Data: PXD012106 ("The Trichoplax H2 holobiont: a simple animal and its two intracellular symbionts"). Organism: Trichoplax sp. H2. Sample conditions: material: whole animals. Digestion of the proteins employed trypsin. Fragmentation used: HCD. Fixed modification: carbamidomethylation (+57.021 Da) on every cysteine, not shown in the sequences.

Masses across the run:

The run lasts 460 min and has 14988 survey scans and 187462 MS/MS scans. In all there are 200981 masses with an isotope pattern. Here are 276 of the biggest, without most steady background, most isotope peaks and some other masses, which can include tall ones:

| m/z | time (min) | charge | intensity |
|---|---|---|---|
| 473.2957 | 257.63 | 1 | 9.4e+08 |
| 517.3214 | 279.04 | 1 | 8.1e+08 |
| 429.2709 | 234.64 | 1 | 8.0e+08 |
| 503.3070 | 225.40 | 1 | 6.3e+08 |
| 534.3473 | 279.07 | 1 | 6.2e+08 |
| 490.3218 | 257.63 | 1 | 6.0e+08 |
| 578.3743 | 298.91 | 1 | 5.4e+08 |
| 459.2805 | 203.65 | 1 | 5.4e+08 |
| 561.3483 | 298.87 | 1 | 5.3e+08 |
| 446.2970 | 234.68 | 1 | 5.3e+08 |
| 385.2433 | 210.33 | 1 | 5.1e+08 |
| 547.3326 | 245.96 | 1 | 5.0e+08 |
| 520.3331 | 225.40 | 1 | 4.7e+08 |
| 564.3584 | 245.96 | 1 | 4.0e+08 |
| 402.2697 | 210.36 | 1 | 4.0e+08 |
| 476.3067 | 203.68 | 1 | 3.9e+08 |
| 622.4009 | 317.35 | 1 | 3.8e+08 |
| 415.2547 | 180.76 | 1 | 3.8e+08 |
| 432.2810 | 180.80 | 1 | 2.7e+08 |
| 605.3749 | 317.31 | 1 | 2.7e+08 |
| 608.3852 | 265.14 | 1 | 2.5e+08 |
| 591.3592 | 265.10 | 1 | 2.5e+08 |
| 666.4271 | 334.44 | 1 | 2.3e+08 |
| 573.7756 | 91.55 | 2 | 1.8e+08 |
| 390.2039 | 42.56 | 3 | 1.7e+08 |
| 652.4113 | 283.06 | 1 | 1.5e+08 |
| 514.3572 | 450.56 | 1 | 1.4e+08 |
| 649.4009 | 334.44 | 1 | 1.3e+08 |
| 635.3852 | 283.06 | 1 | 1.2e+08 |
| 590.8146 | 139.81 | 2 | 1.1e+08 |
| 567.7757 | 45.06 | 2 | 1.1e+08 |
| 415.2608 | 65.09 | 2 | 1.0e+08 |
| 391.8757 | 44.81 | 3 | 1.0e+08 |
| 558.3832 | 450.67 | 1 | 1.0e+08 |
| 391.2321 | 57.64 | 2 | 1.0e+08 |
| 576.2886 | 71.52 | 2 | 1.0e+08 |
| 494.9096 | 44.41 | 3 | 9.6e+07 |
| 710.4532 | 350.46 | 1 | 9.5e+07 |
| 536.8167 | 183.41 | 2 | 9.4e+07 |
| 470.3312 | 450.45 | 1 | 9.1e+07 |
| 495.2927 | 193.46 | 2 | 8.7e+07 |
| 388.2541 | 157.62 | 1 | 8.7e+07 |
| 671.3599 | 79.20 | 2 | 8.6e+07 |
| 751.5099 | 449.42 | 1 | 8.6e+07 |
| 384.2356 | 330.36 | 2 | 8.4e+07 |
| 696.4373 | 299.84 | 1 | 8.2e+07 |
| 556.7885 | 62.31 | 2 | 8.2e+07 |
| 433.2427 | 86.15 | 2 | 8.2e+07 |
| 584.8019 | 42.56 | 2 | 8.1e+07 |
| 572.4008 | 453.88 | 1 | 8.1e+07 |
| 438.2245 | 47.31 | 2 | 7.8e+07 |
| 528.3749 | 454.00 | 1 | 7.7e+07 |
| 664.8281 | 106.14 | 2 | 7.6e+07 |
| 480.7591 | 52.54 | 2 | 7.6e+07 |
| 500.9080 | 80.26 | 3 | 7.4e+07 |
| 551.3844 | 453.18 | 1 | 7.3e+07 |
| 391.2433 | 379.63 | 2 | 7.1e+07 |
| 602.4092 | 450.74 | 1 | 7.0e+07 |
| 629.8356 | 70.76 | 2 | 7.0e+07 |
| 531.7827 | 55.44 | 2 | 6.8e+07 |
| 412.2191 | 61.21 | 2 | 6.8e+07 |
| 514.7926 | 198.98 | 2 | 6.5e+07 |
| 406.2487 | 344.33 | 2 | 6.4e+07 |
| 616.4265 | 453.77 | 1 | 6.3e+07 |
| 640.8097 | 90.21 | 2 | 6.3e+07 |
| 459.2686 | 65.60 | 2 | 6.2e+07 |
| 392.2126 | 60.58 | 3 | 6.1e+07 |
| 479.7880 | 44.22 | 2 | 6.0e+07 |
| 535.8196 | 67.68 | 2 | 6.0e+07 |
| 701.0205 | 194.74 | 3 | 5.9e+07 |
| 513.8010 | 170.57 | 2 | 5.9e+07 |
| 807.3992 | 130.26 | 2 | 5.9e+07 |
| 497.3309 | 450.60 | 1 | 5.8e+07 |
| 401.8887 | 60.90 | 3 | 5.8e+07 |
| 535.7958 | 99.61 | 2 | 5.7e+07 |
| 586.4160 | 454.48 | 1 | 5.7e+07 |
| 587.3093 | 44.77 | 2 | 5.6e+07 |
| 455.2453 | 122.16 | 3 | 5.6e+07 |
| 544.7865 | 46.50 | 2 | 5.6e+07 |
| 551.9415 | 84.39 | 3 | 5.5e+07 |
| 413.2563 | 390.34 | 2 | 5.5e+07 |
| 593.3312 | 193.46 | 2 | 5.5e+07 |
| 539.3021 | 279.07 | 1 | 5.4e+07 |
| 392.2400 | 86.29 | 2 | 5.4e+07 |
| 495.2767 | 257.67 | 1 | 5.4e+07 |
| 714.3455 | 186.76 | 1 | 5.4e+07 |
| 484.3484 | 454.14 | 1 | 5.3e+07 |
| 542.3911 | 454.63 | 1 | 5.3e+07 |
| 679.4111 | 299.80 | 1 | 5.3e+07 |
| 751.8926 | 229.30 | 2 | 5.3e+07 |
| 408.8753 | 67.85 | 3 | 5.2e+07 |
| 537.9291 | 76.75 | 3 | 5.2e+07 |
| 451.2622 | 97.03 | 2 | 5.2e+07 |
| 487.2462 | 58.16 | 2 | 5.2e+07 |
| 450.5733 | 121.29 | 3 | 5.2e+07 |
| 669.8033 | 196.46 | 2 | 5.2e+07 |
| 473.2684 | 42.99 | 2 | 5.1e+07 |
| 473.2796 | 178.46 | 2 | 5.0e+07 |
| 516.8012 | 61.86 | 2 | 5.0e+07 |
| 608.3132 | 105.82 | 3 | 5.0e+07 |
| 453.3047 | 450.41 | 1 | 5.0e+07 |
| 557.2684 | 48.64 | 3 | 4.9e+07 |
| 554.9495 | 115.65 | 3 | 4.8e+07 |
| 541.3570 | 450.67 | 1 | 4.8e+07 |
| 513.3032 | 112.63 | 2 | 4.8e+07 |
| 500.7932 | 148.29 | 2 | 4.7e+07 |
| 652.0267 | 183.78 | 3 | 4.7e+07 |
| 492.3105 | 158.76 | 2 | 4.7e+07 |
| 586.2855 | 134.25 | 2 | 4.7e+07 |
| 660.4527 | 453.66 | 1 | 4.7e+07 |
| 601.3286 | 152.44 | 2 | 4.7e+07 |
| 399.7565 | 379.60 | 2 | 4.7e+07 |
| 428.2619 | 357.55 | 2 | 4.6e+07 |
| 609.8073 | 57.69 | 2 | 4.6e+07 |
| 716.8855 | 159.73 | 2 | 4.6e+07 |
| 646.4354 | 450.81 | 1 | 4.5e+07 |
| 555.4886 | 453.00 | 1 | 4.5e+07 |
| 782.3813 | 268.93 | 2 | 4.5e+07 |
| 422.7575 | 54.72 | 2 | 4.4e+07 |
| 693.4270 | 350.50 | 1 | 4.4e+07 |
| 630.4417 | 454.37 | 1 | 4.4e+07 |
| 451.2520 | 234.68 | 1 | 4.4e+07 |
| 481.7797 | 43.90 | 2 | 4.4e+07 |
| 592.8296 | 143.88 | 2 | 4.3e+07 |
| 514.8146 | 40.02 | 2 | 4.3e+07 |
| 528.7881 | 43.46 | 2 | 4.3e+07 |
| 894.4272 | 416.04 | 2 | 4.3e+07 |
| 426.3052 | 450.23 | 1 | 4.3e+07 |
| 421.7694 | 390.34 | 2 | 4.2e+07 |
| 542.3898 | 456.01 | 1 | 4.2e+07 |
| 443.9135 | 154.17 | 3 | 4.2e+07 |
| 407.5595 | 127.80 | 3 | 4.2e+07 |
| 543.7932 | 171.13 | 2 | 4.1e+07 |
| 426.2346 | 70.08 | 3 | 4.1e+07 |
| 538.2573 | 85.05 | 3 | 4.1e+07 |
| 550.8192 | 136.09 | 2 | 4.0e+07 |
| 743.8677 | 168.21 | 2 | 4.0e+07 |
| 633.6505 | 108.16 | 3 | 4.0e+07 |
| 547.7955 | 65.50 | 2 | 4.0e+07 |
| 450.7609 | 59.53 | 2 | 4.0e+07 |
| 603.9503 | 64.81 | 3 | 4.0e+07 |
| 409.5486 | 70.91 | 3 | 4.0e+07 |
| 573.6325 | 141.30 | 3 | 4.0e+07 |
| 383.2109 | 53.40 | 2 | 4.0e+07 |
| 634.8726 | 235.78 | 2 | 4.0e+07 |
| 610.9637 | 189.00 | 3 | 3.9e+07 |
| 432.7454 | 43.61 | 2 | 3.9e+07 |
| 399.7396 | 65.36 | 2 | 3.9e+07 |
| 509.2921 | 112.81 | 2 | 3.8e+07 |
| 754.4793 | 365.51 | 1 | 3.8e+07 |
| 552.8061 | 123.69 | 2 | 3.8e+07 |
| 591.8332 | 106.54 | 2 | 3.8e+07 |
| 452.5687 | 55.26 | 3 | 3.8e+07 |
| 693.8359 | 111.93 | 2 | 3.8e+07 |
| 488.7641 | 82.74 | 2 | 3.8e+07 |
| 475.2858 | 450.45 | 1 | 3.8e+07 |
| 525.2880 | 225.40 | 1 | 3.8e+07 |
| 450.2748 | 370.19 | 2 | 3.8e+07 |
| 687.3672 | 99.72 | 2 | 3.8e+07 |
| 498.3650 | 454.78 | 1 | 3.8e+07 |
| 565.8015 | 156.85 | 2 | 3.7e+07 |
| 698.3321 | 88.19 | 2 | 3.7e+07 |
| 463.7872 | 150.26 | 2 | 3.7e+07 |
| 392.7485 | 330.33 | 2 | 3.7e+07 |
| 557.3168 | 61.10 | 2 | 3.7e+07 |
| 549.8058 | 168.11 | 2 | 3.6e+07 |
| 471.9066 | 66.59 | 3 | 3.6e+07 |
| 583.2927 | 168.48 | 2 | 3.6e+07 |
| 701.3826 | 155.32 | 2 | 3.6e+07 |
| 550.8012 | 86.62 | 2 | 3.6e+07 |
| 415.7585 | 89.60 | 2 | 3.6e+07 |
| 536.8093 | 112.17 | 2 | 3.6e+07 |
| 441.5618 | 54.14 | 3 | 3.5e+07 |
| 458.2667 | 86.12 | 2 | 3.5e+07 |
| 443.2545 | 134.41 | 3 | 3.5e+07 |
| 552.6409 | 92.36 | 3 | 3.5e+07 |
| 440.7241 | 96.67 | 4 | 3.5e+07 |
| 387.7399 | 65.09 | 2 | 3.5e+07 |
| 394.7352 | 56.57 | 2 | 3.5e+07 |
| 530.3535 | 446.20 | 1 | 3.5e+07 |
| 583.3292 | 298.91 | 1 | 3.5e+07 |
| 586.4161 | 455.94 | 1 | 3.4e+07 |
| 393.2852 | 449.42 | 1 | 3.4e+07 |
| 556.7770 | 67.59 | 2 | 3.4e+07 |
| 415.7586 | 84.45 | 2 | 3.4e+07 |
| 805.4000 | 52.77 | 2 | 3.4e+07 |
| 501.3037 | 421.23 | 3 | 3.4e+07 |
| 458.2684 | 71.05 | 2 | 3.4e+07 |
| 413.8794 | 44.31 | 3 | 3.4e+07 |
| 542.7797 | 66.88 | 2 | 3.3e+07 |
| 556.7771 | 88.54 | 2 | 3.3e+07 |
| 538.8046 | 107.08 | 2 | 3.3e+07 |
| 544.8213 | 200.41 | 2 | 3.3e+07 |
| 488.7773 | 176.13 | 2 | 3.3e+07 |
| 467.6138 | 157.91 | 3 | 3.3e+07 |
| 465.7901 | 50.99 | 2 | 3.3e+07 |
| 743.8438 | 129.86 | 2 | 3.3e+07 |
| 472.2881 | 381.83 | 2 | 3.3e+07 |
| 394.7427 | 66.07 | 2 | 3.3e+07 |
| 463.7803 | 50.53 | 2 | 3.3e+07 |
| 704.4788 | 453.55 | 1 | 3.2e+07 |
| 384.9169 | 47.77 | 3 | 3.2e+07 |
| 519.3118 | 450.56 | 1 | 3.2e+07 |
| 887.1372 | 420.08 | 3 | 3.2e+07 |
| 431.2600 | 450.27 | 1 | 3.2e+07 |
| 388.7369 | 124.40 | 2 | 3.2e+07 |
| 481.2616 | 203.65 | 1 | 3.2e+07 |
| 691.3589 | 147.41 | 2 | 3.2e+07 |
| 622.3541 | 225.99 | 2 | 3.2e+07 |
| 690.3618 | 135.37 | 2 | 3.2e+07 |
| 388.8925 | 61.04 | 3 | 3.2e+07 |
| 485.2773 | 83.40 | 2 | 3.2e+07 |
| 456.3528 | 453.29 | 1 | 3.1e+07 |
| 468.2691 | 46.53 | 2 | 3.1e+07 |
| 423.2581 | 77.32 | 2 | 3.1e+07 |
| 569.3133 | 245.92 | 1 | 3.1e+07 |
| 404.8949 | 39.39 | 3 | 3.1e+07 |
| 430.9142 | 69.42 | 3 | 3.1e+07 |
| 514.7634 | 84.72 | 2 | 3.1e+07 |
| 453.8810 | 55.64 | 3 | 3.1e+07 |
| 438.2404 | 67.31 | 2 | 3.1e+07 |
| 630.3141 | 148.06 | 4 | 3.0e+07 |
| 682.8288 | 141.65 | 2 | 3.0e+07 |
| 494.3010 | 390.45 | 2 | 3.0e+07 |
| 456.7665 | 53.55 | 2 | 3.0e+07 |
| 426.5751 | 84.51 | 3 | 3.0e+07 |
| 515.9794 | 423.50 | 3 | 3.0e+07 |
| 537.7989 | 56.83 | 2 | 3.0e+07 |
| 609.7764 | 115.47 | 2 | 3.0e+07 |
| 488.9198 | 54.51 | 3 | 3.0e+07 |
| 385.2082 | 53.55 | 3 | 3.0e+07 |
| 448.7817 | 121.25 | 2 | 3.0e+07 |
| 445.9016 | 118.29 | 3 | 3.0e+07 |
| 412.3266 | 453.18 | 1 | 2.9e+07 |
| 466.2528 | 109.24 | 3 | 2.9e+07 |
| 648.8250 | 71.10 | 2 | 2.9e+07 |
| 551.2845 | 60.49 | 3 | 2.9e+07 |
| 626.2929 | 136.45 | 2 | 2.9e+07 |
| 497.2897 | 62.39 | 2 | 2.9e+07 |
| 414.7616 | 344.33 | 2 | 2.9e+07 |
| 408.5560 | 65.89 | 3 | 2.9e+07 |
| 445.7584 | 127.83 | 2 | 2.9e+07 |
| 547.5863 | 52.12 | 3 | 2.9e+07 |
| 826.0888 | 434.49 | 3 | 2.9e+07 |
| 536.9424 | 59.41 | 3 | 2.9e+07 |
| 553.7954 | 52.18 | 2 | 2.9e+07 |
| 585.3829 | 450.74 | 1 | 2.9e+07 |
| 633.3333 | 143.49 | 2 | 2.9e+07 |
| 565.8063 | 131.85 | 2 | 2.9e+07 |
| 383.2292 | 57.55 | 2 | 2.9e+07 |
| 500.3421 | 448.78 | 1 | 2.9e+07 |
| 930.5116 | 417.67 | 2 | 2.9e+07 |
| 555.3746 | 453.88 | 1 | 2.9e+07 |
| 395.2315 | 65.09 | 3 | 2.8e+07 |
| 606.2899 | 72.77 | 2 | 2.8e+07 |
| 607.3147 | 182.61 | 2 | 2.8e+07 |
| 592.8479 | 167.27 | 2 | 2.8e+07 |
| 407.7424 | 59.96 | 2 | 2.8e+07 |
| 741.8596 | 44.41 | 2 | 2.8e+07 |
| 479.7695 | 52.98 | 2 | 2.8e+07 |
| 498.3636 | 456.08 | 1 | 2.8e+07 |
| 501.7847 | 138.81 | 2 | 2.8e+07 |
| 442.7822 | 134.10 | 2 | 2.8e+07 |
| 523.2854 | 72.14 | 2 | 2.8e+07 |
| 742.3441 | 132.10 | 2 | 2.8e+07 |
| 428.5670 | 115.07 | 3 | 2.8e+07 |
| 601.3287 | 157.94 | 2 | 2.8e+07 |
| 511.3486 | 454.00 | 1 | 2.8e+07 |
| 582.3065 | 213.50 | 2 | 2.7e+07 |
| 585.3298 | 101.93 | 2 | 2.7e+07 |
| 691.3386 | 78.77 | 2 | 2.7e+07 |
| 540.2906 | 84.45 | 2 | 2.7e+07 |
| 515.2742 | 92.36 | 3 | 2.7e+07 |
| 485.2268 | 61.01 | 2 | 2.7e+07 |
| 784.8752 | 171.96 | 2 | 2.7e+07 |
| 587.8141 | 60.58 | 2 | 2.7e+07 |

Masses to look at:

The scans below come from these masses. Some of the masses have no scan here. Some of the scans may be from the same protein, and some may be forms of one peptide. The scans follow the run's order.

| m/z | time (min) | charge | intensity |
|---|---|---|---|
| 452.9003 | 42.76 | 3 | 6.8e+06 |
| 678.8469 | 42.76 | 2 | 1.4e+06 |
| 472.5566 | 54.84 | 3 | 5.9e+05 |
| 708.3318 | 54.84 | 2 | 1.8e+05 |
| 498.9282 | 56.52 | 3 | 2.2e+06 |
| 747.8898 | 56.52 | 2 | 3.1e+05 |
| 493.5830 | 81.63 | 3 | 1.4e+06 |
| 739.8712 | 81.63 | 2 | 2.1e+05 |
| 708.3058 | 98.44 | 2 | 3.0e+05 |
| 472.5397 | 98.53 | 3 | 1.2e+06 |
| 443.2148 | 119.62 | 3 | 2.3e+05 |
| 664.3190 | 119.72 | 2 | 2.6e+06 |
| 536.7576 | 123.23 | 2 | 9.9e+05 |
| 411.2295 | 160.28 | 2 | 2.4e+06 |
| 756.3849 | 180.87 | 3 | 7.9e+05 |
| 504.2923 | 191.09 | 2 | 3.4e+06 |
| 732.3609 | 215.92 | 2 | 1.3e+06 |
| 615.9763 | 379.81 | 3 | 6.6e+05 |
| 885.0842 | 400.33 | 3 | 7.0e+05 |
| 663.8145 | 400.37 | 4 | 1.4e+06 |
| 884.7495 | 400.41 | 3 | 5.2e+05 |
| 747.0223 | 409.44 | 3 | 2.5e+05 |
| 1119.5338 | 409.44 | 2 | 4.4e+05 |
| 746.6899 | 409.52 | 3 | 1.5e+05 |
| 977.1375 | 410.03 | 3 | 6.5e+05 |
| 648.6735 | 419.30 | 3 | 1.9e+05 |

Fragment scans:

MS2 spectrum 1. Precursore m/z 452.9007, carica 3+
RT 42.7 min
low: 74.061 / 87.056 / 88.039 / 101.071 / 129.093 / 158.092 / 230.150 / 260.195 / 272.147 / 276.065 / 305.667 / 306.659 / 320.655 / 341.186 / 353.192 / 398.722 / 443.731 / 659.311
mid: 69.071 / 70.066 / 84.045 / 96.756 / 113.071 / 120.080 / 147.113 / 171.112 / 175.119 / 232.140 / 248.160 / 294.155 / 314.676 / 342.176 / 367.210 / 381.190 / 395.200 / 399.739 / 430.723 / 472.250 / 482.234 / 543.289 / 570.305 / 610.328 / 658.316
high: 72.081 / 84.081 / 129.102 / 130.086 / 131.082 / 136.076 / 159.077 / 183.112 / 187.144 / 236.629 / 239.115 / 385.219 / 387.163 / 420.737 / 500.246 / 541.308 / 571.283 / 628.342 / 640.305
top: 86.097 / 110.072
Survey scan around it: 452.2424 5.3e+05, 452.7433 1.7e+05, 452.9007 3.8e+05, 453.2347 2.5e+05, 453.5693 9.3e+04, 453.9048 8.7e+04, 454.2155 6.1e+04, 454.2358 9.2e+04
Fragment matches: 147.113 y1 +K, 74.061 y1++, 248.160 y2 +T, 385.219 y3 +H, 541.308 y5 +GV, 628.342 y6 +S, 314.676 y6++, 543.289 y11++, 387.163 b3 +DRD, 500.246 b4 +I, 571.283 b5 +A, 658.316 b6 +S, 129.102 y1-H2O, 130.086 y1-NH3, 230.150 y2-H2O, 367.210 y3-H2O, 610.328 y6-H2O, 305.667 y6-H2O++, 341.186 y7-H2O++, 482.234 b4-H2O, 640.305 b6-H2O, 320.655 b6-H2O++, 88.039 a1, 472.250 a4, 131.082 AS-CO internal, 159.077 AS internal, 239.115 HT internal, 294.155 GVH internal, 381.190 SGVH internal, 72.081 Imm-V, 84.081 Imm-K-NH3, 86.097 Imm-L/I, 110.072 Imm-H
Sequence: DRDIASASGVHTK
P(correct): 99%
Source protein: Anoctamin (TRIADDRAFT_54261, B3RRJ5, Trichoplax adhaerens)

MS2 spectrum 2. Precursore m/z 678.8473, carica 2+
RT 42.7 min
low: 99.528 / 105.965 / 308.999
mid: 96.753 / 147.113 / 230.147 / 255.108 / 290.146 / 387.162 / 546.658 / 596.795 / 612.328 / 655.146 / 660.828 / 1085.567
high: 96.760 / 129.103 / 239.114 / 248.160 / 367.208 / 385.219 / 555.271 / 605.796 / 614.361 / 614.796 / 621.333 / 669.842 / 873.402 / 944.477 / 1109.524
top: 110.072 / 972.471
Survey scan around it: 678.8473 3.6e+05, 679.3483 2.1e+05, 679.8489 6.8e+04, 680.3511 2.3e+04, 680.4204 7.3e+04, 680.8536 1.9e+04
Same neutral mass as scan 1, in a different charge state and at about the same time. Shared peaks include that scan's b3, y1, y2 and y3.
Fragment matches: 147.113 y1 +K, 248.160 y2 +T, 385.219 y3 +H, 1085.567 y11, 621.333 y12++ +R, 387.162 b3 +DRD, 873.402 b9, 972.471 b10 +V, 1109.524 b11 +H, 555.271 b11++, 605.796 b12++ +T, 129.103 y1-H2O, 230.147 y2-H2O, 367.208 y3-H2O, 612.328 y12-H2O++, 255.108 b2-NH3, 596.795 b12-H2O++, 944.477 a10, 669.842 prec-H2O++, 239.114 HT internal, 110.072 Imm-H
Sequence: DRDIASASGVHTK
P(correct): 99%
Source protein: Anoctamin (TRIADDRAFT_54261, B3RRJ5, Trichoplax adhaerens)

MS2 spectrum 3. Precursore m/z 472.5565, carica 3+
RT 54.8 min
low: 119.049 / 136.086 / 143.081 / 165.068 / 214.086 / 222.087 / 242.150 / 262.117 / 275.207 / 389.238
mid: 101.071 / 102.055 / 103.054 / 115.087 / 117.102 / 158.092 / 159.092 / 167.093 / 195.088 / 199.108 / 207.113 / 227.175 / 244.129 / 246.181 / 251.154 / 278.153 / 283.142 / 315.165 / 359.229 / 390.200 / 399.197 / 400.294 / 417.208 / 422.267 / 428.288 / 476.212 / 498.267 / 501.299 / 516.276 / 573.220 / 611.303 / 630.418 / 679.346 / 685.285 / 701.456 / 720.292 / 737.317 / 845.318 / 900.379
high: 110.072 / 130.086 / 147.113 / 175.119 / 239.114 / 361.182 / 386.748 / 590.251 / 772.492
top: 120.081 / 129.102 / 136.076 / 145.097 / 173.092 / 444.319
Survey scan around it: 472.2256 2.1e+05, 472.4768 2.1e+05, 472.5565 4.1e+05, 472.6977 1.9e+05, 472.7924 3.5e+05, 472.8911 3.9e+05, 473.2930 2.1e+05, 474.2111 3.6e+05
Fragment matches: 175.119 y1 +R, 361.182 y3 +GE, 476.212 y4 +D, 590.251 y5 +N, 737.317 y6 +F, 900.379 y7 +Y, 417.208 b4, 516.276 b5 +V, 679.346 b6 +Y, 158.092 y1-NH3, 573.220 y5-NH3, 720.292 y6-NH3, 199.108 b2-NH3, 399.197 b4-H2O, 498.267 b5-H2O, 102.055 Imm-E, 120.081 Imm-F, 136.076 Imm-Y
Sequence: KSNSVYFNDGER
P(correct): 99%
Source protein: Anoctamin (TRIADDRAFT_54261, B3RRJ5, Trichoplax adhaerens)
Another precursor seems to contribute: TAAALKLEK (2+, m/z 472.79): 147.113 y1, 173.092 b2, 244.129 b3, 315.165 b4, 389.238 y3, 630.418 y5, 701.456 y6, 772.492 y7

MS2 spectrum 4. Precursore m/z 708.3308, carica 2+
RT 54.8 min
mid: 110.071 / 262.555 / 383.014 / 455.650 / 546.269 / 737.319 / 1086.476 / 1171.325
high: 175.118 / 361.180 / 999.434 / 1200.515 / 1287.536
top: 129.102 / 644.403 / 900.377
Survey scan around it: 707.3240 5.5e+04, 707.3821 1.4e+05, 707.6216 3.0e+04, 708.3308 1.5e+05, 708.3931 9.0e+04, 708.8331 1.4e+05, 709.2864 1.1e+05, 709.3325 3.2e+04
The same neutral mass as scan 3, in a different charge state and at about the same time. The peaks in common include scan 3's y1, y3, y6 and y7.
Fragment matches: 175.118 y1 +R, 361.180 y3 +GE, 737.319 y6 +FND, 900.377 y7 +Y, 999.434 y8 +V, 1086.476 y9 +S, 1200.515 y10 +N, 1287.536 y11 +S
Sequence: KSNSVYFNDGER
P(correct): 99%
Source protein: Anoctamin (TRIADDRAFT_54261, B3RRJ5, Trichoplax adhaerens)

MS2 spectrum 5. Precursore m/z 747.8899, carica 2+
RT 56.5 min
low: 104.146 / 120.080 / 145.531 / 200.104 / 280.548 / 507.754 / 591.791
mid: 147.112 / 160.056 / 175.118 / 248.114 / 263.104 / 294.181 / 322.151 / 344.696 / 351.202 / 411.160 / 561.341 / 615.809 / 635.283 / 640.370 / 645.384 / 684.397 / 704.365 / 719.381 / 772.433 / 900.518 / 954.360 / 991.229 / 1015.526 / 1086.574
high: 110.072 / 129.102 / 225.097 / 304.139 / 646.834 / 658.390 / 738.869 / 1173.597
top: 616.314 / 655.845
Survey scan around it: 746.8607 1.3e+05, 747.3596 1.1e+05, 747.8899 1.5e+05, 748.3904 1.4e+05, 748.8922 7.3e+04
Fragment matches: 147.112 y1 +K, 294.181 y2 +F, 351.202 y3 +G, 561.341 y5 +PI, 658.390 y6 +P, 772.433 y7 +N, 655.845 y12++, 704.365 y13++ +P, 322.151 b3 +SPH, 129.102 y1-H2O, 646.834 y12-H2O++, 304.139 b3-H2O, 225.097 HS internal, 411.160 HSAD internal, 110.072 Imm-H, 120.080 Imm-F
Sequence: SPHSADKNPPIGFK
P(correct): 99%
Source protein: Anoctamin (TRIADDRAFT_54261, B3RRJ5, Trichoplax adhaerens)

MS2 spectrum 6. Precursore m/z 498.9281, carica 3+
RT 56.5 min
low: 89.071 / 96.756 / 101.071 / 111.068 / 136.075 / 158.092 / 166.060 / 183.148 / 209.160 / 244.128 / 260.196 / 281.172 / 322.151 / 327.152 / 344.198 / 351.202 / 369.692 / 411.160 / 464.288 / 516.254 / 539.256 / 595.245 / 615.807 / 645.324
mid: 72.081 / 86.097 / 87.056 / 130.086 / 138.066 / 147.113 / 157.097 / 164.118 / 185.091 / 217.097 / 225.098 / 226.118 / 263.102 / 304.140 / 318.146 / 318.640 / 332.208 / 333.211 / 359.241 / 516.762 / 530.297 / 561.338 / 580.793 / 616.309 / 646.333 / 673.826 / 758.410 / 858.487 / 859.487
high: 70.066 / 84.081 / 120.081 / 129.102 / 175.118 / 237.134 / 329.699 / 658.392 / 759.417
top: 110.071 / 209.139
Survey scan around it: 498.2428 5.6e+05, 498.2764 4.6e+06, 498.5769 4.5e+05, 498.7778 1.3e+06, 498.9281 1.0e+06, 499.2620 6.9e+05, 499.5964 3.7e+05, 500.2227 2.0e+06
The same neutral mass as scan 5, at another charge and at about the same time. The peaks in common include scan 5's b3, y1, y3, y5 and y6.
Fragment matches: 147.113 y1 +K, 351.202 y3 +GF, 464.288 y4 +I, 561.338 y5 +P, 281.172 y5++, 658.392 y6 +P, 329.699 y6++, 185.091 b2 +SP, 322.151 b3 +H, 595.245 b6 +SAD, 516.254 b10++, 129.102 y1-H2O, 130.086 y1-NH3, 304.140 b3-H2O, 157.097 a2, 225.098 HS internal, 244.128 DK internal, 411.160 HSAD internal, 70.066 Imm-P, 84.081 Imm-K-NH3, 86.097 Imm-L/I, 87.056 Imm-N, 110.071 Imm-H, 120.081 Imm-F
Sequence: SPHSADKNPPIGFK
P(correct): 99%
Source protein: Anoctamin (TRIADDRAFT_54261, B3RRJ5, Trichoplax adhaerens)

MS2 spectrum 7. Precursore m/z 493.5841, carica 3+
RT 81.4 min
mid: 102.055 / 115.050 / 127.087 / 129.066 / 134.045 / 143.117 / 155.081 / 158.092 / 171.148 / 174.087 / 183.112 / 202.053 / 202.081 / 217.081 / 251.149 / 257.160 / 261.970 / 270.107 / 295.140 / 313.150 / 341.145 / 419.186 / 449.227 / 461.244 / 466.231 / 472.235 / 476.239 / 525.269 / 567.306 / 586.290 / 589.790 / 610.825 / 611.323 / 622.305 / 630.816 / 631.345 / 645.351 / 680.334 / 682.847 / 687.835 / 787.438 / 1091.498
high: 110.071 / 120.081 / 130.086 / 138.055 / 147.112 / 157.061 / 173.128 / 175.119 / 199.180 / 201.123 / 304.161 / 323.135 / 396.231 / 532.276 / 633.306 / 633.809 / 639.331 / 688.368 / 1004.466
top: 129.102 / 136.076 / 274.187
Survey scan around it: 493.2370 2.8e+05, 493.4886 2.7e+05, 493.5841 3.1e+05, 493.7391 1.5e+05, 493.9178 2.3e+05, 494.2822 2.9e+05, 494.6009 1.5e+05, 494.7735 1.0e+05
Fragment matches: 175.119 y1 +R, 274.187 y2 +V, 680.334 y6, 567.306 y10++, 610.825 y11++ +S, 639.331 y12++ +G, 682.847 y13++ +S, 202.081 b2 +NS, 295.140 b6++, 158.092 y1-NH3, 257.160 y2-NH3, 630.816 y12-NH3++, 174.087 a2, 120.081 Imm-F, 611.323 y11++ M+1
Sequence: NSGSSRPLGFSDVR
P(correct): 99%
Source protein: Anoctamin (TRIADDRAFT_54261, B3RRJ5, Trichoplax adhaerens)

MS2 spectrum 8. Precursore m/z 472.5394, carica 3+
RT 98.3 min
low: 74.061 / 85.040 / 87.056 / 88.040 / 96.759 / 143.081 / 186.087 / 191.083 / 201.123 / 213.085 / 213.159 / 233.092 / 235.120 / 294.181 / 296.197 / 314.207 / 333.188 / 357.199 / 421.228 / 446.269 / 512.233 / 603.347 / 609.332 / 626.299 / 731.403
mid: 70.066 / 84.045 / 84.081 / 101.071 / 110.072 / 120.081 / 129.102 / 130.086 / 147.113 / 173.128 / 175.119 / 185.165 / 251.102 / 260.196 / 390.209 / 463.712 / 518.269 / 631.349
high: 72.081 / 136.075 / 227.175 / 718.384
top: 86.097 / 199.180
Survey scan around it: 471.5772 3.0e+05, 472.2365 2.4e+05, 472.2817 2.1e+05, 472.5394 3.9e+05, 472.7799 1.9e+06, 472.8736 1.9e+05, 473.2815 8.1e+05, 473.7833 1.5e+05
Fragment matches: 147.113 y1 +K, 74.061 y1++, 294.181 y2 +F, 626.299 y5 +TCA, 463.712 y7++ +HY, 512.233 y8++ +P, 129.102 y1-H2O, 130.086 y1-NH3, 88.040 a1, 251.102 a2, 70.066 Imm-P, 84.081 Imm-K-NH3, 87.056 Imm-N, 110.072 Imm-H, 120.081 Imm-F, 136.075 Imm-Y
Sequence: DYNPHYTCAFK
P(correct): 99%
Source protein: Anoctamin (TRIADDRAFT_54261, B3RRJ5, Trichoplax adhaerens)
Another precursor seems to contribute: LLSLQNTR (2+, m/z 472.78): 175.119 y1, 227.175 b2, 314.207 b3, 390.209 y3, 518.269 y4, 631.349 y5, 718.384 y6

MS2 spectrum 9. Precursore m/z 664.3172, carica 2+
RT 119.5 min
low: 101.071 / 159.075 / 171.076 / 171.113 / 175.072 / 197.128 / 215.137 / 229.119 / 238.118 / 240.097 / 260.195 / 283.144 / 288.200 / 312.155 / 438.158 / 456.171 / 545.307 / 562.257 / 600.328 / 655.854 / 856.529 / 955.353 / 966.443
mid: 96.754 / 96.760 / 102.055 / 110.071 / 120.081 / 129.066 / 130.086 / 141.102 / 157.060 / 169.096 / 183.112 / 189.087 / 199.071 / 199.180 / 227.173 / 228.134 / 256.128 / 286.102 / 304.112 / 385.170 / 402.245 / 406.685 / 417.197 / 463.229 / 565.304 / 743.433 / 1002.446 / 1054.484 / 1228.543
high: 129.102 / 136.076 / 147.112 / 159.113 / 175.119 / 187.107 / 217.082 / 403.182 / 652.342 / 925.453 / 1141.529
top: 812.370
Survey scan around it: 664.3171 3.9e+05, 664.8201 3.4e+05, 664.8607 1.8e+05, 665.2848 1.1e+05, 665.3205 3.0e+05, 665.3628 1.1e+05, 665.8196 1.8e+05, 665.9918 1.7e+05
Fragment matches: 175.119 y1 +R, 288.200 y2 +L, 402.245 y3 +N, 565.304 y4 +Y, 652.342 y5 +S, 812.370 y6 +C, 406.685 y6++, 925.453 y7 +I, 463.229 y7++, 1054.484 y8 +E, 1141.529 y9 +S, 1228.543 y10 +S, 187.107 b2 +VS, 403.182 b4 +SE, 562.257 y9-H2O++, 169.096 b2-H2O, 256.128 b3-H2O, 385.170 b4-H2O, 159.113 a2, 157.060 SS-H2O internal, 175.072 SS internal, 189.087 SE-CO internal, 199.071 SE-H2O internal, 217.082 SE internal, 228.134 NL internal, 286.102 SSE-H2O internal, 304.112 SSE internal, 417.197 SSEI internal, 102.055 Imm-E, 136.076 Imm-Y
Sequence: VSSEICSYNLR
P(correct): 99%
Source protein: Anoctamin (TRIADDRAFT_54261, B3RRJ5, Trichoplax adhaerens)

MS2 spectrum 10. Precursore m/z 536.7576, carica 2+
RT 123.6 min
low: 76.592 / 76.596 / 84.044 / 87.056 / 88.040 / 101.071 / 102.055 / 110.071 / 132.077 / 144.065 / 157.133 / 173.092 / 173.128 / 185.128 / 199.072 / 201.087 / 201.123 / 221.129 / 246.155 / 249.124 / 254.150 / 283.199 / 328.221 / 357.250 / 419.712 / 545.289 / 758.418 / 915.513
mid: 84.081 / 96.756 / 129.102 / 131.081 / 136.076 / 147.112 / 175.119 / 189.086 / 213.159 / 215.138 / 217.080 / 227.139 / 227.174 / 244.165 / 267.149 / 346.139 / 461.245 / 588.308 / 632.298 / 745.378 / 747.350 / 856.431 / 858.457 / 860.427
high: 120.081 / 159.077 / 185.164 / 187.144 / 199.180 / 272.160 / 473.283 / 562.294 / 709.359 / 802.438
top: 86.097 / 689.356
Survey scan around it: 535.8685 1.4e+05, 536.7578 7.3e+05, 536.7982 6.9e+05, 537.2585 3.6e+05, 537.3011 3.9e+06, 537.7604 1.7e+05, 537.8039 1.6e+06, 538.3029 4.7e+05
Fragment matches: 175.119 y1 +R, 461.245 y4 +SAQ, 562.294 y5 +T, 709.359 y6 +F, 856.431 y7 +F, 217.080 b2 +DT, 419.712 y7-H2O++, 199.072 b2-H2O, 346.139 b3-H2O, 88.040 a1, 189.086 a2, 84.044 Imm-Q-NH3, 101.071 Imm-Q, 120.081 Imm-F
Sequence: DTFFTSAQR
P(correct): 99%
Source protein: Anoctamin (TRIADDRAFT_54261, B3RRJ5, Trichoplax adhaerens)

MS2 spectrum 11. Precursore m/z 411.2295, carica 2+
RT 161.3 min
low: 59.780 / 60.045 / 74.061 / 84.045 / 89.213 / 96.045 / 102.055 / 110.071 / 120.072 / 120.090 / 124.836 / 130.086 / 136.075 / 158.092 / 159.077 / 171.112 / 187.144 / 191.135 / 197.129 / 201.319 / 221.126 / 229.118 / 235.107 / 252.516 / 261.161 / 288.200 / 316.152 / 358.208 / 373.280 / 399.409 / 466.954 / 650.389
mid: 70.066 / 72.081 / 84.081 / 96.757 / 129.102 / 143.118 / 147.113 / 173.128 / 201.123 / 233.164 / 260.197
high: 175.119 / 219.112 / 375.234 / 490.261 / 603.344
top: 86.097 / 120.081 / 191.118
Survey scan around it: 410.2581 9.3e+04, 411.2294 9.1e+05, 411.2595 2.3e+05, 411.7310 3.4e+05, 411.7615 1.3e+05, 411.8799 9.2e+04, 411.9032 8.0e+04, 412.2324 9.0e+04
Fragment matches: 175.119 y1 +R, 288.200 y2 +L, 375.234 y3 +S, 490.261 y4 +D, 603.344 y5 +L, 219.112 b2 +AF, 158.092 y1-NH3, 358.208 y3-NH3, 191.118 a2, 173.128 SL-CO internal, 201.123 SL internal, 229.118 LD internal, 233.164 FL-CO internal, 261.161 FL internal, 316.152 LDS internal, 60.045 Imm-S, 86.097 Imm-L/I, 120.081 Imm-F
Sequence: AFLDSLR
P(correct): 95%
Source protein: Anoctamin (TRIADDRAFT_54261, B3RRJ5, Trichoplax adhaerens)

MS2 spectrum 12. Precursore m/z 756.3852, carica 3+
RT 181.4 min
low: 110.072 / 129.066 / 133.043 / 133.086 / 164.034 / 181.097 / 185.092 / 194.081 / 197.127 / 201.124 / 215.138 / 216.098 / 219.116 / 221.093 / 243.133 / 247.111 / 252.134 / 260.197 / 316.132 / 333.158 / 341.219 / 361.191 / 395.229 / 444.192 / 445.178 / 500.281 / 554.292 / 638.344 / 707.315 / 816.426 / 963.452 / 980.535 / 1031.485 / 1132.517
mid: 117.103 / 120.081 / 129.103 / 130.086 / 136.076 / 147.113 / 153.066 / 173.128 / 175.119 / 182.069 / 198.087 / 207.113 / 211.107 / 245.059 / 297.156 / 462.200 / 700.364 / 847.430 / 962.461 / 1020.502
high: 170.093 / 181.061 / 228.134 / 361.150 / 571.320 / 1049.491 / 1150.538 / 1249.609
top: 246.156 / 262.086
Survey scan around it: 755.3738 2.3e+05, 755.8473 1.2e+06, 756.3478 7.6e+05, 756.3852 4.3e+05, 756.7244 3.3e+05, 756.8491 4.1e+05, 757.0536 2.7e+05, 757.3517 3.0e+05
Fragment matches: 147.113 y1 +K, 260.197 y2 +I, 638.344 y5 +TNY, 980.535 y8 +DKV, 1020.502 y18++, 228.134 b2 +VQ, 341.219 b3 +L, 129.103 y1-H2O, 130.086 y1-NH3, 211.107 b2-NH3, 136.076 Imm-Y
Sequence: VQLEEQSSEASVDKVTNYIK
P(correct): 90%
Source protein: Anoctamin (TRIADDRAFT_54261, B3RRJ5, Trichoplax adhaerens)
Another precursor seems to contribute: NM(ox)VTSDFEPLDAR (2+, m/z 755.85): 175.119 y1, 246.156 y2, 262.086 b2, 462.200 b4, 571.320 y5, 700.364 y6, 847.430 y7, 962.461 y8, 1049.491 y9, 1150.538 y10, 1249.609 y11

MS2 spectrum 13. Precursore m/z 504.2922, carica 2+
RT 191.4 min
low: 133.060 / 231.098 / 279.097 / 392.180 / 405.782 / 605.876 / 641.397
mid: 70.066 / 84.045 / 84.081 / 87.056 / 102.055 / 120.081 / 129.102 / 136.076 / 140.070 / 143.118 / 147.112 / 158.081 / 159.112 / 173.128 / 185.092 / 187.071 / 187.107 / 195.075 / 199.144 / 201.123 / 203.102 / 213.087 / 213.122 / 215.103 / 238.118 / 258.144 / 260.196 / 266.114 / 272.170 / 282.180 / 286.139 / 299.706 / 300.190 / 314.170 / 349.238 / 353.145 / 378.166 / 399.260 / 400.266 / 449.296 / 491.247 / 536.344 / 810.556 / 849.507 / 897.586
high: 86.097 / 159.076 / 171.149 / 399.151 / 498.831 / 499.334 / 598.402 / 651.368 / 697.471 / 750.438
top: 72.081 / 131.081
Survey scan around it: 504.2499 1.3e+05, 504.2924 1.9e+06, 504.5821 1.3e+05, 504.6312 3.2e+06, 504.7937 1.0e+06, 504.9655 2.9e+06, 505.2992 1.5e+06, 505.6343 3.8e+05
Fragment matches: 147.112 y1 +K, 260.196 y2 +L, 536.344 y4 +YI, 651.368 y5 +D, 750.438 y6 +V, 849.507 y7 +V, 159.076 b2 +SA, 258.144 b3 +V, 129.102 y1-H2O, 131.081 a2, 314.170 VVD internal, 378.166 VDY internal, 392.180 DYI internal, 491.247 VDYI internal, 72.081 Imm-V, 84.081 Imm-K-NH3, 86.097 Imm-L/I, 136.076 Imm-Y
Sequence: SAVVDYILK
P(correct): 99%
Source protein: Anoctamin (TRIADDRAFT_54261, B3RRJ5, Trichoplax adhaerens)

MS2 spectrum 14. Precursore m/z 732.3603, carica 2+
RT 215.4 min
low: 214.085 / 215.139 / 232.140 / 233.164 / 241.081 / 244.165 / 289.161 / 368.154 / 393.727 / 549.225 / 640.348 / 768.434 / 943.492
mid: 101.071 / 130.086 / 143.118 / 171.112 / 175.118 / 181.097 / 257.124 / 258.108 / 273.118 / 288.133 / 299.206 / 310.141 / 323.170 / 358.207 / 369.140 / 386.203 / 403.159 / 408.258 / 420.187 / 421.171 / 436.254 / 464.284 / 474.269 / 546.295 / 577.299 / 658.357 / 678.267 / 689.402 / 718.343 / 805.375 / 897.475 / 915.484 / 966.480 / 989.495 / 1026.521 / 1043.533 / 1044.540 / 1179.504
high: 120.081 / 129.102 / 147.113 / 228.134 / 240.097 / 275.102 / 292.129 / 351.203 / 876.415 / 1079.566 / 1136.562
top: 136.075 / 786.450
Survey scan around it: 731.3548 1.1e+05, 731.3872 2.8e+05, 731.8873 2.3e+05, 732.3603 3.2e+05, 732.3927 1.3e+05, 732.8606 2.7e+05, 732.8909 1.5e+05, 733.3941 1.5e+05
Fragment matches: 147.113 y1 +K, 351.203 y3 +GF, 464.284 y4 +I, 689.402 y6 +PQ, 786.450 y7 +P, 393.727 y7++, 915.484 y8 +E, 1043.533 y9 +Q, 421.171 b3 +(ac)-SYQ, 549.225 b4 +Q, 678.267 b5 +E, 129.102 y1-H2O, 130.086 y1-NH3, 897.475 y8-H2O, 1026.521 y9-NH3, 577.299 y10-H2O++, 275.102 b2-H2O, 403.159 b3-H2O, 143.118 IG-CO internal, 171.112 IG internal, 240.097 QE-H2O internal, 257.124 QQ internal, 258.108 QE internal, 292.129 YQ internal, 323.170 PPQ internal, 420.187 YQQ internal, 436.254 PPQI internal, 101.071 Imm-Q, 120.081 Imm-F, 136.075 Imm-Y, 1044.540 y9 M+1
Sequence: (ac)-SYQQEPPQIGFK
P(correct): 95%
Source protein: Anoctamin (TRIADDRAFT_54261, B3RRJ5, Trichoplax adhaerens)

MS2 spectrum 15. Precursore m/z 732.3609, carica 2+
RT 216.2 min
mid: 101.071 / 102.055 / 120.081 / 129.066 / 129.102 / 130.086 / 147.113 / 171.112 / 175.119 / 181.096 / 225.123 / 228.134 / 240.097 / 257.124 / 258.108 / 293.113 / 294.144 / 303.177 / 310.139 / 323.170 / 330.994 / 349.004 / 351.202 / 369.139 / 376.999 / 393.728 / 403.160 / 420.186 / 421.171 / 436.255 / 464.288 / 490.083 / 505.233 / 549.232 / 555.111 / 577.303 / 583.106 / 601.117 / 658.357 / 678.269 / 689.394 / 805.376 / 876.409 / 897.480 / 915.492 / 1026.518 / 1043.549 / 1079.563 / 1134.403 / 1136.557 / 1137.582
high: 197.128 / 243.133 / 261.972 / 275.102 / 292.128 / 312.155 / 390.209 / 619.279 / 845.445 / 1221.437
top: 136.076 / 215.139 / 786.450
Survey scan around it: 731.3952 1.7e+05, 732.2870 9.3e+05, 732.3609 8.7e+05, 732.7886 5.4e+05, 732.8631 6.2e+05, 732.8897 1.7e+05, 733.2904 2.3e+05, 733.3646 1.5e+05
The same precursor as scan 14. Recurring here: that scan's y1, y3, y4, y6, y7, y7++, y8 and y9.
Fragment matches: 147.113 y1 +K, 351.202 y3 +GF, 464.288 y4 +I, 689.394 y6 +PQ, 786.450 y7 +P, 393.728 y7++, 915.492 y8 +E, 1043.549 y9 +Q, 293.113 b2 +(ac)-SY, 421.171 b3 +Q, 549.232 b4 +Q, 678.269 b5 +E, 129.102 y1-H2O, 130.086 y1-NH3, 897.480 y8-H2O, 1026.518 y9-NH3, 577.303 y10-H2O++, 275.102 b2-H2O, 403.160 b3-H2O, 102.055 a1, 323.170 PPQ internal, 420.186 YQQ internal, 436.255 PPQI internal, 101.071 Imm-Q, 120.081 Imm-F, 136.076 Imm-Y
Sequence: (ac)-SYQQEPPQIGFK
P(correct): 99%
Source protein: Anoctamin (TRIADDRAFT_54261, B3RRJ5, Trichoplax adhaerens)

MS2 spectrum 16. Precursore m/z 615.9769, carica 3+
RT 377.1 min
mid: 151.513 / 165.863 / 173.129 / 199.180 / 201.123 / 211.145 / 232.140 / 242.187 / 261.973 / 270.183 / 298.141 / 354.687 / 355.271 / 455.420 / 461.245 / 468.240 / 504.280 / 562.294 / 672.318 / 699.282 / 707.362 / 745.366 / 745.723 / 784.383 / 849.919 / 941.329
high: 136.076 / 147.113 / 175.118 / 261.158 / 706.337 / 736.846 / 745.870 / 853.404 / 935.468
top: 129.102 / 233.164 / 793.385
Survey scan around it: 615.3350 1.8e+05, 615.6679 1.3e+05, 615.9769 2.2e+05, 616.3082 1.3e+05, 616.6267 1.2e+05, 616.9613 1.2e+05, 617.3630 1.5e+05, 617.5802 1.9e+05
Against scan 10, this peptide measures about 773.41 Da heavier. Recurring here: scan 10's y1, y4 and y5.
Fragment matches: 175.118 y1 +R, 461.245 y4 +SAQ, 562.294 y5 +T, 672.318 y11++, 793.385 y13++ +IE, 849.919 y14++ +L, 261.158 b2 +FL, 736.846 b12++, 784.383 y13-H2O++, 233.164 a2
Sequence: FLIEDRDTFFTSAQR
P(correct): 99%
Source protein: Anoctamin (TRIADDRAFT_54261, B3RRJ5, Trichoplax adhaerens)

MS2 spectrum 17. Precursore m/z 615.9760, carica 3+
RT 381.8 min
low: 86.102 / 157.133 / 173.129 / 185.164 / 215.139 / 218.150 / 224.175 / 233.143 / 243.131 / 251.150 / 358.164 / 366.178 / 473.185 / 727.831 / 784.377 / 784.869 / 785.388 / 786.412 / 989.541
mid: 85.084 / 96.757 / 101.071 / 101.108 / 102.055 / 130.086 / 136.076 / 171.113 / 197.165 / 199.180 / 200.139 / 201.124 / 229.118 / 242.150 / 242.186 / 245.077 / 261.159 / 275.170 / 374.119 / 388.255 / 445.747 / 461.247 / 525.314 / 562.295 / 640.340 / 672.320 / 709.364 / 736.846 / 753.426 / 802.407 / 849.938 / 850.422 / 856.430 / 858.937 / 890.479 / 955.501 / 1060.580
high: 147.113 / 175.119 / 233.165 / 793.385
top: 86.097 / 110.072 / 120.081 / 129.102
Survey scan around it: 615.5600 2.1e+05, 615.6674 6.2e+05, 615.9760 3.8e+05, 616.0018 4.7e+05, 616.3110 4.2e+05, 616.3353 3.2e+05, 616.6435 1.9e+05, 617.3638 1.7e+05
The same precursor as scan 16, but 5 min later. Shared peaks include scan 16's b2, y1, y4, y5, y11++ and y13++.
Fragment matches: 175.119 y1 +R, 461.247 y4 +SAQ, 562.295 y5 +T, 709.364 y6 +F, 856.430 y7 +F, 672.320 y11++, 793.385 y13++ +IE, 261.159 b2 +FL, 727.831 y12-H2O++, 784.377 y13-H2O++, 784.869 y13-NH3++, 233.165 a2, 245.077 ED internal, 358.164 IED internal, 86.097 Imm-L/I, 101.071 Imm-Q, 102.055 Imm-E, 120.081 Imm-F
Sequence: FLIEDRDTFFTSAQR
P(correct): 99%
Source protein: Anoctamin (TRIADDRAFT_54261, B3RRJ5, Trichoplax adhaerens)
Another precursor seems to contribute: KLDEEVAAVHLDHLGAK (3+, m/z 615.67): 147.113 y1, 218.150 y2, 242.186 b2, 275.170 y3, 388.255 y4, 525.314 y5, 640.340 y6, 753.426 y7, 890.479 y8

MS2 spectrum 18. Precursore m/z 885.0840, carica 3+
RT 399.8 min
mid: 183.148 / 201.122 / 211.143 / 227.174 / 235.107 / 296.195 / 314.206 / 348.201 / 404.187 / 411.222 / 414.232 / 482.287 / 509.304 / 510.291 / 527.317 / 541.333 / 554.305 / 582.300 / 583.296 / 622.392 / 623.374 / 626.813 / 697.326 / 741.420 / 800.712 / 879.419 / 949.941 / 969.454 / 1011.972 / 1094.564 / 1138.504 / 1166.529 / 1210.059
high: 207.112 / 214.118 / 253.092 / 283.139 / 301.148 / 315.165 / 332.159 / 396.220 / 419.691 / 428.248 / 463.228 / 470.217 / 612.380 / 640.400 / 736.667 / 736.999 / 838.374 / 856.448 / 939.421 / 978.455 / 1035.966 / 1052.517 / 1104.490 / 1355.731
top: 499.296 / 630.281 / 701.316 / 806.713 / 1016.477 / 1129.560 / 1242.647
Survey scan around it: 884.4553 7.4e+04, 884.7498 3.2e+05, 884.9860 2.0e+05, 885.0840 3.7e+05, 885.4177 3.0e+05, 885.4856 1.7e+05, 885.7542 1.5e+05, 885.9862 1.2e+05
Fragment matches: 404.187 y3 +NDR, 630.281 y5 +PE, 701.316 y6 +A, 838.374 y7 +H, 419.691 y7++, 939.421 y8 +T, 470.217 y8++, 583.296 y10++ +LL, 626.813 y11++ +S, 949.941 y17++, 978.455 y18++ +G, 1035.966 y19++ +D, 1104.490 y20++ +H, 806.713 y22+++ +PL, 235.107 b2 +SF, 332.159 b3 +P, 582.300 b5 +LH, 697.326 b6 +D, 1011.972 b19++, 969.454 y18-H2O++, 207.112 a2, 554.305 a5, 296.195 SLL-H2O internal, 314.206 SLL internal, 348.201 PLH internal, 463.228 PLHD internal
Sequence: SFPLHDGPSEFGESLLTHAPENDR selected as M+1
P(correct): 99%
Source protein: Anoctamin (TRIADDRAFT_54261, B3RRJ5, Trichoplax adhaerens)

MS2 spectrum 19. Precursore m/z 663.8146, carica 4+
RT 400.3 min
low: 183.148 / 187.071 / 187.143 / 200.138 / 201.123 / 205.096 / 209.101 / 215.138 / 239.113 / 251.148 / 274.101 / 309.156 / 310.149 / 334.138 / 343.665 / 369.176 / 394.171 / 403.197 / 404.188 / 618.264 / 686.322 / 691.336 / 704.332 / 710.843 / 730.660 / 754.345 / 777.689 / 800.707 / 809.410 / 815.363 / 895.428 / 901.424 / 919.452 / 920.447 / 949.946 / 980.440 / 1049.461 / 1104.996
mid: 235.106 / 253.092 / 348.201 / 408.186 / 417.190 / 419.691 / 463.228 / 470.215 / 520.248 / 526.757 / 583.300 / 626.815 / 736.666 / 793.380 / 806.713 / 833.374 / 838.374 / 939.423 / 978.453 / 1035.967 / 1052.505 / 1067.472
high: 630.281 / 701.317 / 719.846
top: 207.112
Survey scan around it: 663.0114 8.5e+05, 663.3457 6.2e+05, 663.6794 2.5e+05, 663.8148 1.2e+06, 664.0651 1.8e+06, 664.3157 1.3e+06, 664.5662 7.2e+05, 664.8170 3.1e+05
Fragment matches: 404.188 y3 +NDR, 630.281 y5 +PE, 701.317 y6 +A, 838.374 y7 +H, 419.691 y7++, 939.423 y8 +T, 470.215 y8++, 1052.505 y9 +L, 526.757 y9++, 583.300 y10++ +L, 626.815 y11++ +S, 691.336 y12++ +E, 719.846 y13++ +G, 793.380 y14++ +F, 901.424 y16++ +SE, 949.946 y17++ +P, 978.453 y18++ +G, 1035.967 y19++ +D, 736.666 y20+++ +H, 806.713 y22+++ +PL, 235.106 b2 +SF, 754.345 b7, 1067.472 b10 +PSE, 710.843 y13-H2O++, 1049.461 b10-H2O, 207.112 a2, 187.071 GE internal, 187.143 LT-CO internal, 201.123 SL internal, 205.096 FG internal, 209.101 HA internal, 215.138 LT internal, 239.113 TH internal, 251.148 LH internal, 253.092 HD internal, 274.101 GES internal, 310.149 THA internal, 334.138 EFG internal, 348.201 PLH internal, 463.228 PLHD internal, 520.248 PLHDG internal
Sequence: SFPLHDGPSEFGESLLTHAPENDR
P(correct): 99%
Source protein: Anoctamin (TRIADDRAFT_54261, B3RRJ5, Trichoplax adhaerens)

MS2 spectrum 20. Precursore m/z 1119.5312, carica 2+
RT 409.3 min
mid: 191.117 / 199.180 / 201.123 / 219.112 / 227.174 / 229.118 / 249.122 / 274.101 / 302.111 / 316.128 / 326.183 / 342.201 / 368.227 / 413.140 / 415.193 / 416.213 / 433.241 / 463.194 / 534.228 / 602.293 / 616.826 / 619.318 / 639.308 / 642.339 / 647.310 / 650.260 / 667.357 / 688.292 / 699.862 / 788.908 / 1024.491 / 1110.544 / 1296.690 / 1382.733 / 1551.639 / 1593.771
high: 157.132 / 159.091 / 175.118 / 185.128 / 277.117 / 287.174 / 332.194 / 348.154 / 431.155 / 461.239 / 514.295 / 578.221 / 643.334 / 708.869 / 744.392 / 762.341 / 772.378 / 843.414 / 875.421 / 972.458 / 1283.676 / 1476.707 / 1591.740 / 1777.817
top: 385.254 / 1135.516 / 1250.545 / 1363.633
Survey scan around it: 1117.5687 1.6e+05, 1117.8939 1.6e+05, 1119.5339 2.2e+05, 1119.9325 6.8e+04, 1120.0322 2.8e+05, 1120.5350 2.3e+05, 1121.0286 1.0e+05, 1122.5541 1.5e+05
Fragment matches: 175.118 y1 +R, 385.254 y3 +PL, 514.295 y4 +E, 643.334 y5 +E, 772.378 y6 +E, 843.414 y7 +A, 972.458 y8 +E, 1135.516 y9 +Y, 1250.545 y10 +D, 1363.633 y11 +L, 1476.707 y12 +L, 1591.740 y13 +D, 1777.817 y14 +W, 185.128 b2 +IA, 332.194 b3 +F, 461.239 b4 +E, 647.310 b5 +W, 762.341 b6 +D, 875.421 b7 +L, 368.227 y3-NH3, 157.132 a2, 433.241 a4, 619.318 a5, 191.117 AF-CO internal, 199.180 LL-CO internal, 201.123 DL-CO internal, 219.112 AF internal, 227.174 LL internal, 229.118 DL internal, 249.122 FE-CO internal, 277.117 FE internal, 302.111 WD internal, 316.128 EW internal, 342.201 DLL internal, 348.154 AFE internal, 413.140 EWD-H2O internal, 415.193 WDL internal, 431.155 EWD internal, 463.194 FEW internal, 534.228 AFEW internal, 578.221 FEWD internal, 159.091 Imm-W
Sequence: IAFEWDLLDYEAEEEPLR
P(correct): 99%
Source protein: Anoctamin (TRIADDRAFT_54261, B3RRJ5, Trichoplax adhaerens)

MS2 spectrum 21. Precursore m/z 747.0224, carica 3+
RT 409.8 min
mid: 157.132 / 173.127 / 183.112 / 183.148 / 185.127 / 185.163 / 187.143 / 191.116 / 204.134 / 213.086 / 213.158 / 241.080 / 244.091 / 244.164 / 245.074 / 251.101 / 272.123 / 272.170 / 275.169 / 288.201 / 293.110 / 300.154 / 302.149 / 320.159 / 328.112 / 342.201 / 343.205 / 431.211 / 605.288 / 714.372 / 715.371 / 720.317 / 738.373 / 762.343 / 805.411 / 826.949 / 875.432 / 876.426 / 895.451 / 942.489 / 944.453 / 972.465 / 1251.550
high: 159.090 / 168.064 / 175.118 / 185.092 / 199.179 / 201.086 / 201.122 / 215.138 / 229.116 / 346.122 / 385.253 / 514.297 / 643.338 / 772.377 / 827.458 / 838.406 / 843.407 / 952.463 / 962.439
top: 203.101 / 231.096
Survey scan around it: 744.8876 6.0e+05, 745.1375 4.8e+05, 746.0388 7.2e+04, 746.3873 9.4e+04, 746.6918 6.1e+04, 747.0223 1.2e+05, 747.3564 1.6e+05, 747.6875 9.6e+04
Fragment matches: 175.118 y1 +R, 288.201 y2 +L, 385.253 y3 +P, 514.297 y4 +E, 643.338 y5 +E, 772.377 y6 +E, 843.407 y7 +A, 972.465 y8 +E, 185.127 b2 +IA, 762.343 b6, 875.432 b7 +L, 157.132 a2, 342.201 DLL internal, 159.090 Imm-W
Sequence: IAFEWDLLDYEAEEEPLR selected as M+1
P(correct): 99%
Source protein: Anoctamin (TRIADDRAFT_54261, B3RRJ5, Trichoplax adhaerens)

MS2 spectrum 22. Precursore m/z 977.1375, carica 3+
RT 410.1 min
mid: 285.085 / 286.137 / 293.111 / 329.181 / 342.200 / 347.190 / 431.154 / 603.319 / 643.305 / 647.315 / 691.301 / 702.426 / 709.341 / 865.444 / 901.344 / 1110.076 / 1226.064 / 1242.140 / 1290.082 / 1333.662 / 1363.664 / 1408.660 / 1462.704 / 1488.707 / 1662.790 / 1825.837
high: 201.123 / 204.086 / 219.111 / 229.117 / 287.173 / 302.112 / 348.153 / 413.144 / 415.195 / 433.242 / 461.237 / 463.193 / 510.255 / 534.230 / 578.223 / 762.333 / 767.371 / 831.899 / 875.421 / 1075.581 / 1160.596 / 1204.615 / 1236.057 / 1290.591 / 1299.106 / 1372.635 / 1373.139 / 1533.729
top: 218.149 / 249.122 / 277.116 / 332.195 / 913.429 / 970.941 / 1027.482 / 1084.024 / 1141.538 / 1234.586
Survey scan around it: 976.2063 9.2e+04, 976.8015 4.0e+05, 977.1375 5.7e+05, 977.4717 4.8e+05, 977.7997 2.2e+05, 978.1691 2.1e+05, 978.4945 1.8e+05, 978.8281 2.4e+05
Fragment matches: 218.149 y2 +AK, 347.190 y3 +E, 510.255 y4 +Y, 709.341 y6 +AQ, 865.444 y7 +R, 1075.581 y9 +PL, 1204.615 y10 +E, 1333.662 y11 +E, 1462.704 y12 +E, 1533.729 y13 +A, 767.371 y13++, 1662.790 y14 +E, 831.899 y14++, 1825.837 y15 +Y, 913.429 y15++, 970.941 y16++ +D, 1027.482 y17++ +L, 1084.024 y18++ +L, 1141.538 y19++ +D, 1234.586 y20++ +W, 1299.106 y21++ +E, 1372.635 y22++ +F, 332.195 b3 +IAF, 461.237 b4 +E, 647.315 b5 +W, 762.333 b6 +D, 875.421 b7 +L, 201.123 y2-NH3, 329.181 y3-H2O, 1226.064 y20-NH3++, 1290.082 y21-H2O++, 1290.591 y21-NH3++, 433.242 a4, 219.111 AF internal, 229.117 DL internal, 249.122 FE-CO internal, 277.116 FE internal, 293.111 YE internal, 302.112 WD internal, 342.200 DLL internal, 348.153 AFE internal, 413.144 EWD-H2O internal, 415.195 WDL internal, 431.154 EWD internal, 463.193 FEW internal, 534.230 AFEW internal, 578.223 FEWD internal, 1373.139 y22++ M+1
Sequence: IAFEWDLLDYEAEEEPLRAQYEAK selected as M+1
P(correct): 99%
Source protein: Anoctamin (TRIADDRAFT_54261, B3RRJ5, Trichoplax adhaerens)

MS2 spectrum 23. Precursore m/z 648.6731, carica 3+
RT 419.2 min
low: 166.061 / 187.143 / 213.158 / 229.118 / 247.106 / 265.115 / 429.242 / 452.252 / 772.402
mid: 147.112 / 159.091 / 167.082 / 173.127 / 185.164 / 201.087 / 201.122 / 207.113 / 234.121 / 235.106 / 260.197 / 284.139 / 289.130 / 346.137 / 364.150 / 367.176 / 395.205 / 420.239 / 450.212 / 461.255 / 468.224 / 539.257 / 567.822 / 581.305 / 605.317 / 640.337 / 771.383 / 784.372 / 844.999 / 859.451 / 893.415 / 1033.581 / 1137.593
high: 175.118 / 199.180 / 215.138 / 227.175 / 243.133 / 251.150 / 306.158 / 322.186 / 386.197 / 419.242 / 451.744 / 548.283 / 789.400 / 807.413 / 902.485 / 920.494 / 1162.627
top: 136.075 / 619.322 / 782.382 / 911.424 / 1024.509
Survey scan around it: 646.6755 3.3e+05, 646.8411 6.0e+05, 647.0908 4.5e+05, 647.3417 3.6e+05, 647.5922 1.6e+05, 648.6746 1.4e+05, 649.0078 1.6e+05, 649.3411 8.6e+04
Fragment matches: 175.118 y1 +R, 306.158 y2 +M, 548.283 y4 +EI, 619.322 y5 +A, 782.382 y6 +Y, 911.424 y7 +E, 1024.509 y8 +L, 1137.593 y9 +L, 251.150 b2 +IH, 322.186 b3 +A, 419.242 b4 +P, 605.317 b5 +W, 807.413 b7 +TT, 920.494 b8 +L, 1033.581 b9 +L, 1162.627 b10 +E, 289.130 y2-NH3, 893.415 y7-H2O, 789.400 b7-H2O, 395.205 b7-H2O++, 902.485 b8-H2O, 451.744 b8-H2O++, 187.143 TL-CO internal, 199.180 LL-CO internal, 201.087 AE internal, 207.113 YA-CO internal, 215.138 TL internal, 227.175 LL internal, 235.106 YA internal, 243.133 LE internal, 284.139 PW internal, 346.137 EYA-H2O internal, 364.150 EYA internal, 136.075 Imm-Y, 159.091 Imm-W
Sequence: IHAPWTTLLEYAEIMR
P(correct): 99%
Source protein: Anoctamin (TRIADDRAFT_54261, B3RRJ5, Trichoplax adhaerens)

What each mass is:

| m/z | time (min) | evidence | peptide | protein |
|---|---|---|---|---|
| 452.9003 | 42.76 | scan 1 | DRDIASASGVHTK | Anoctamin (B3RRJ5) |
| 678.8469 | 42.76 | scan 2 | DRDIASASGVHTK | Anoctamin (B3RRJ5) |
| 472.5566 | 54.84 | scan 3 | KSNSVYFNDGER | Anoctamin (B3RRJ5) |
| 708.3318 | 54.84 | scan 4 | KSNSVYFNDGER | Anoctamin (B3RRJ5) |
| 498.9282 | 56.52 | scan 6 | SPHSADKNPPIGFK | Anoctamin (B3RRJ5) |
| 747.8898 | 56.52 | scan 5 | SPHSADKNPPIGFK | Anoctamin (B3RRJ5) |
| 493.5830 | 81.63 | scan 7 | NSGSSRPLGFSDVR | Anoctamin (B3RRJ5) |
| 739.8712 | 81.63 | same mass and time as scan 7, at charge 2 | NSGSSRPLGFSDVR | Anoctamin (B3RRJ5) |
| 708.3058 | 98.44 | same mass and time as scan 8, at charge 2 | DYNPHYTCAFK | Anoctamin (B3RRJ5) |
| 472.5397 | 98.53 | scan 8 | DYNPHYTCAFK | Anoctamin (B3RRJ5) |
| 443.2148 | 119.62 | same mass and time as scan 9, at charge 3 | VSSEICSYNLR | Anoctamin (B3RRJ5) |
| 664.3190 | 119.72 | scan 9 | VSSEICSYNLR | Anoctamin (B3RRJ5) |
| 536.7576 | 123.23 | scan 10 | DTFFTSAQR | Anoctamin (B3RRJ5) |
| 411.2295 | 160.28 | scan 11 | AFLDSLR | Anoctamin (B3RRJ5) |
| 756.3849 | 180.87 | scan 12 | VQLEEQSSEASVDKVTNYIK | Anoctamin (B3RRJ5) |
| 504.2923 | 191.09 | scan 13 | SAVVDYILK | Anoctamin (B3RRJ5) |
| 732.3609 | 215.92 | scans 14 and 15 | (ac)-SYQQEPPQIGFK | Anoctamin (B3RRJ5) |
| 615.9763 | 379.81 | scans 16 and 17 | FLIEDRDTFFTSAQR | Anoctamin (B3RRJ5) |
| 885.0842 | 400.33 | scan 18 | SFPLHDGPSEFGESLLTHAPENDR selected as M+1 | Anoctamin (B3RRJ5) |
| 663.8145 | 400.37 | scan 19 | SFPLHDGPSEFGESLLTHAPENDR | Anoctamin (B3RRJ5) |
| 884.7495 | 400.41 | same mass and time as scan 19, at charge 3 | SFPLHDGPSEFGESLLTHAPENDR | Anoctamin (B3RRJ5) |
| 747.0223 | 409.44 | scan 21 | IAFEWDLLDYEAEEEPLR selected as M+1 | Anoctamin (B3RRJ5) |
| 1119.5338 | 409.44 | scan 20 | IAFEWDLLDYEAEEEPLR | Anoctamin (B3RRJ5) |
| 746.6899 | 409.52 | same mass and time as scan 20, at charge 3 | IAFEWDLLDYEAEEEPLR | Anoctamin (B3RRJ5) |
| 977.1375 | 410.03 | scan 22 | IAFEWDLLDYEAEEEPLRAQYEAK selected as M+1 | Anoctamin (B3RRJ5) |
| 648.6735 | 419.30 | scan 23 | IHAPWTTLLEYAEIMR | Anoctamin (B3RRJ5) |

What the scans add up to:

- Scans 1, 2, 3, 4, 5, 6, 7, 8, 9, 10, 11, 12, 13, 14, 15, 16, 17, 18, 19, 20, 21, 22 and 23: 16 peptides of Anoctamin (TRIADDRAFT_54261, B3RRJ5, Trichoplax adhaerens). These scans cover residues 2-41, 75-87, 90-101, 127-133, 138-173, 213-223, 230-253, 279-302, 369-379 and 421-444 of its 900 residues.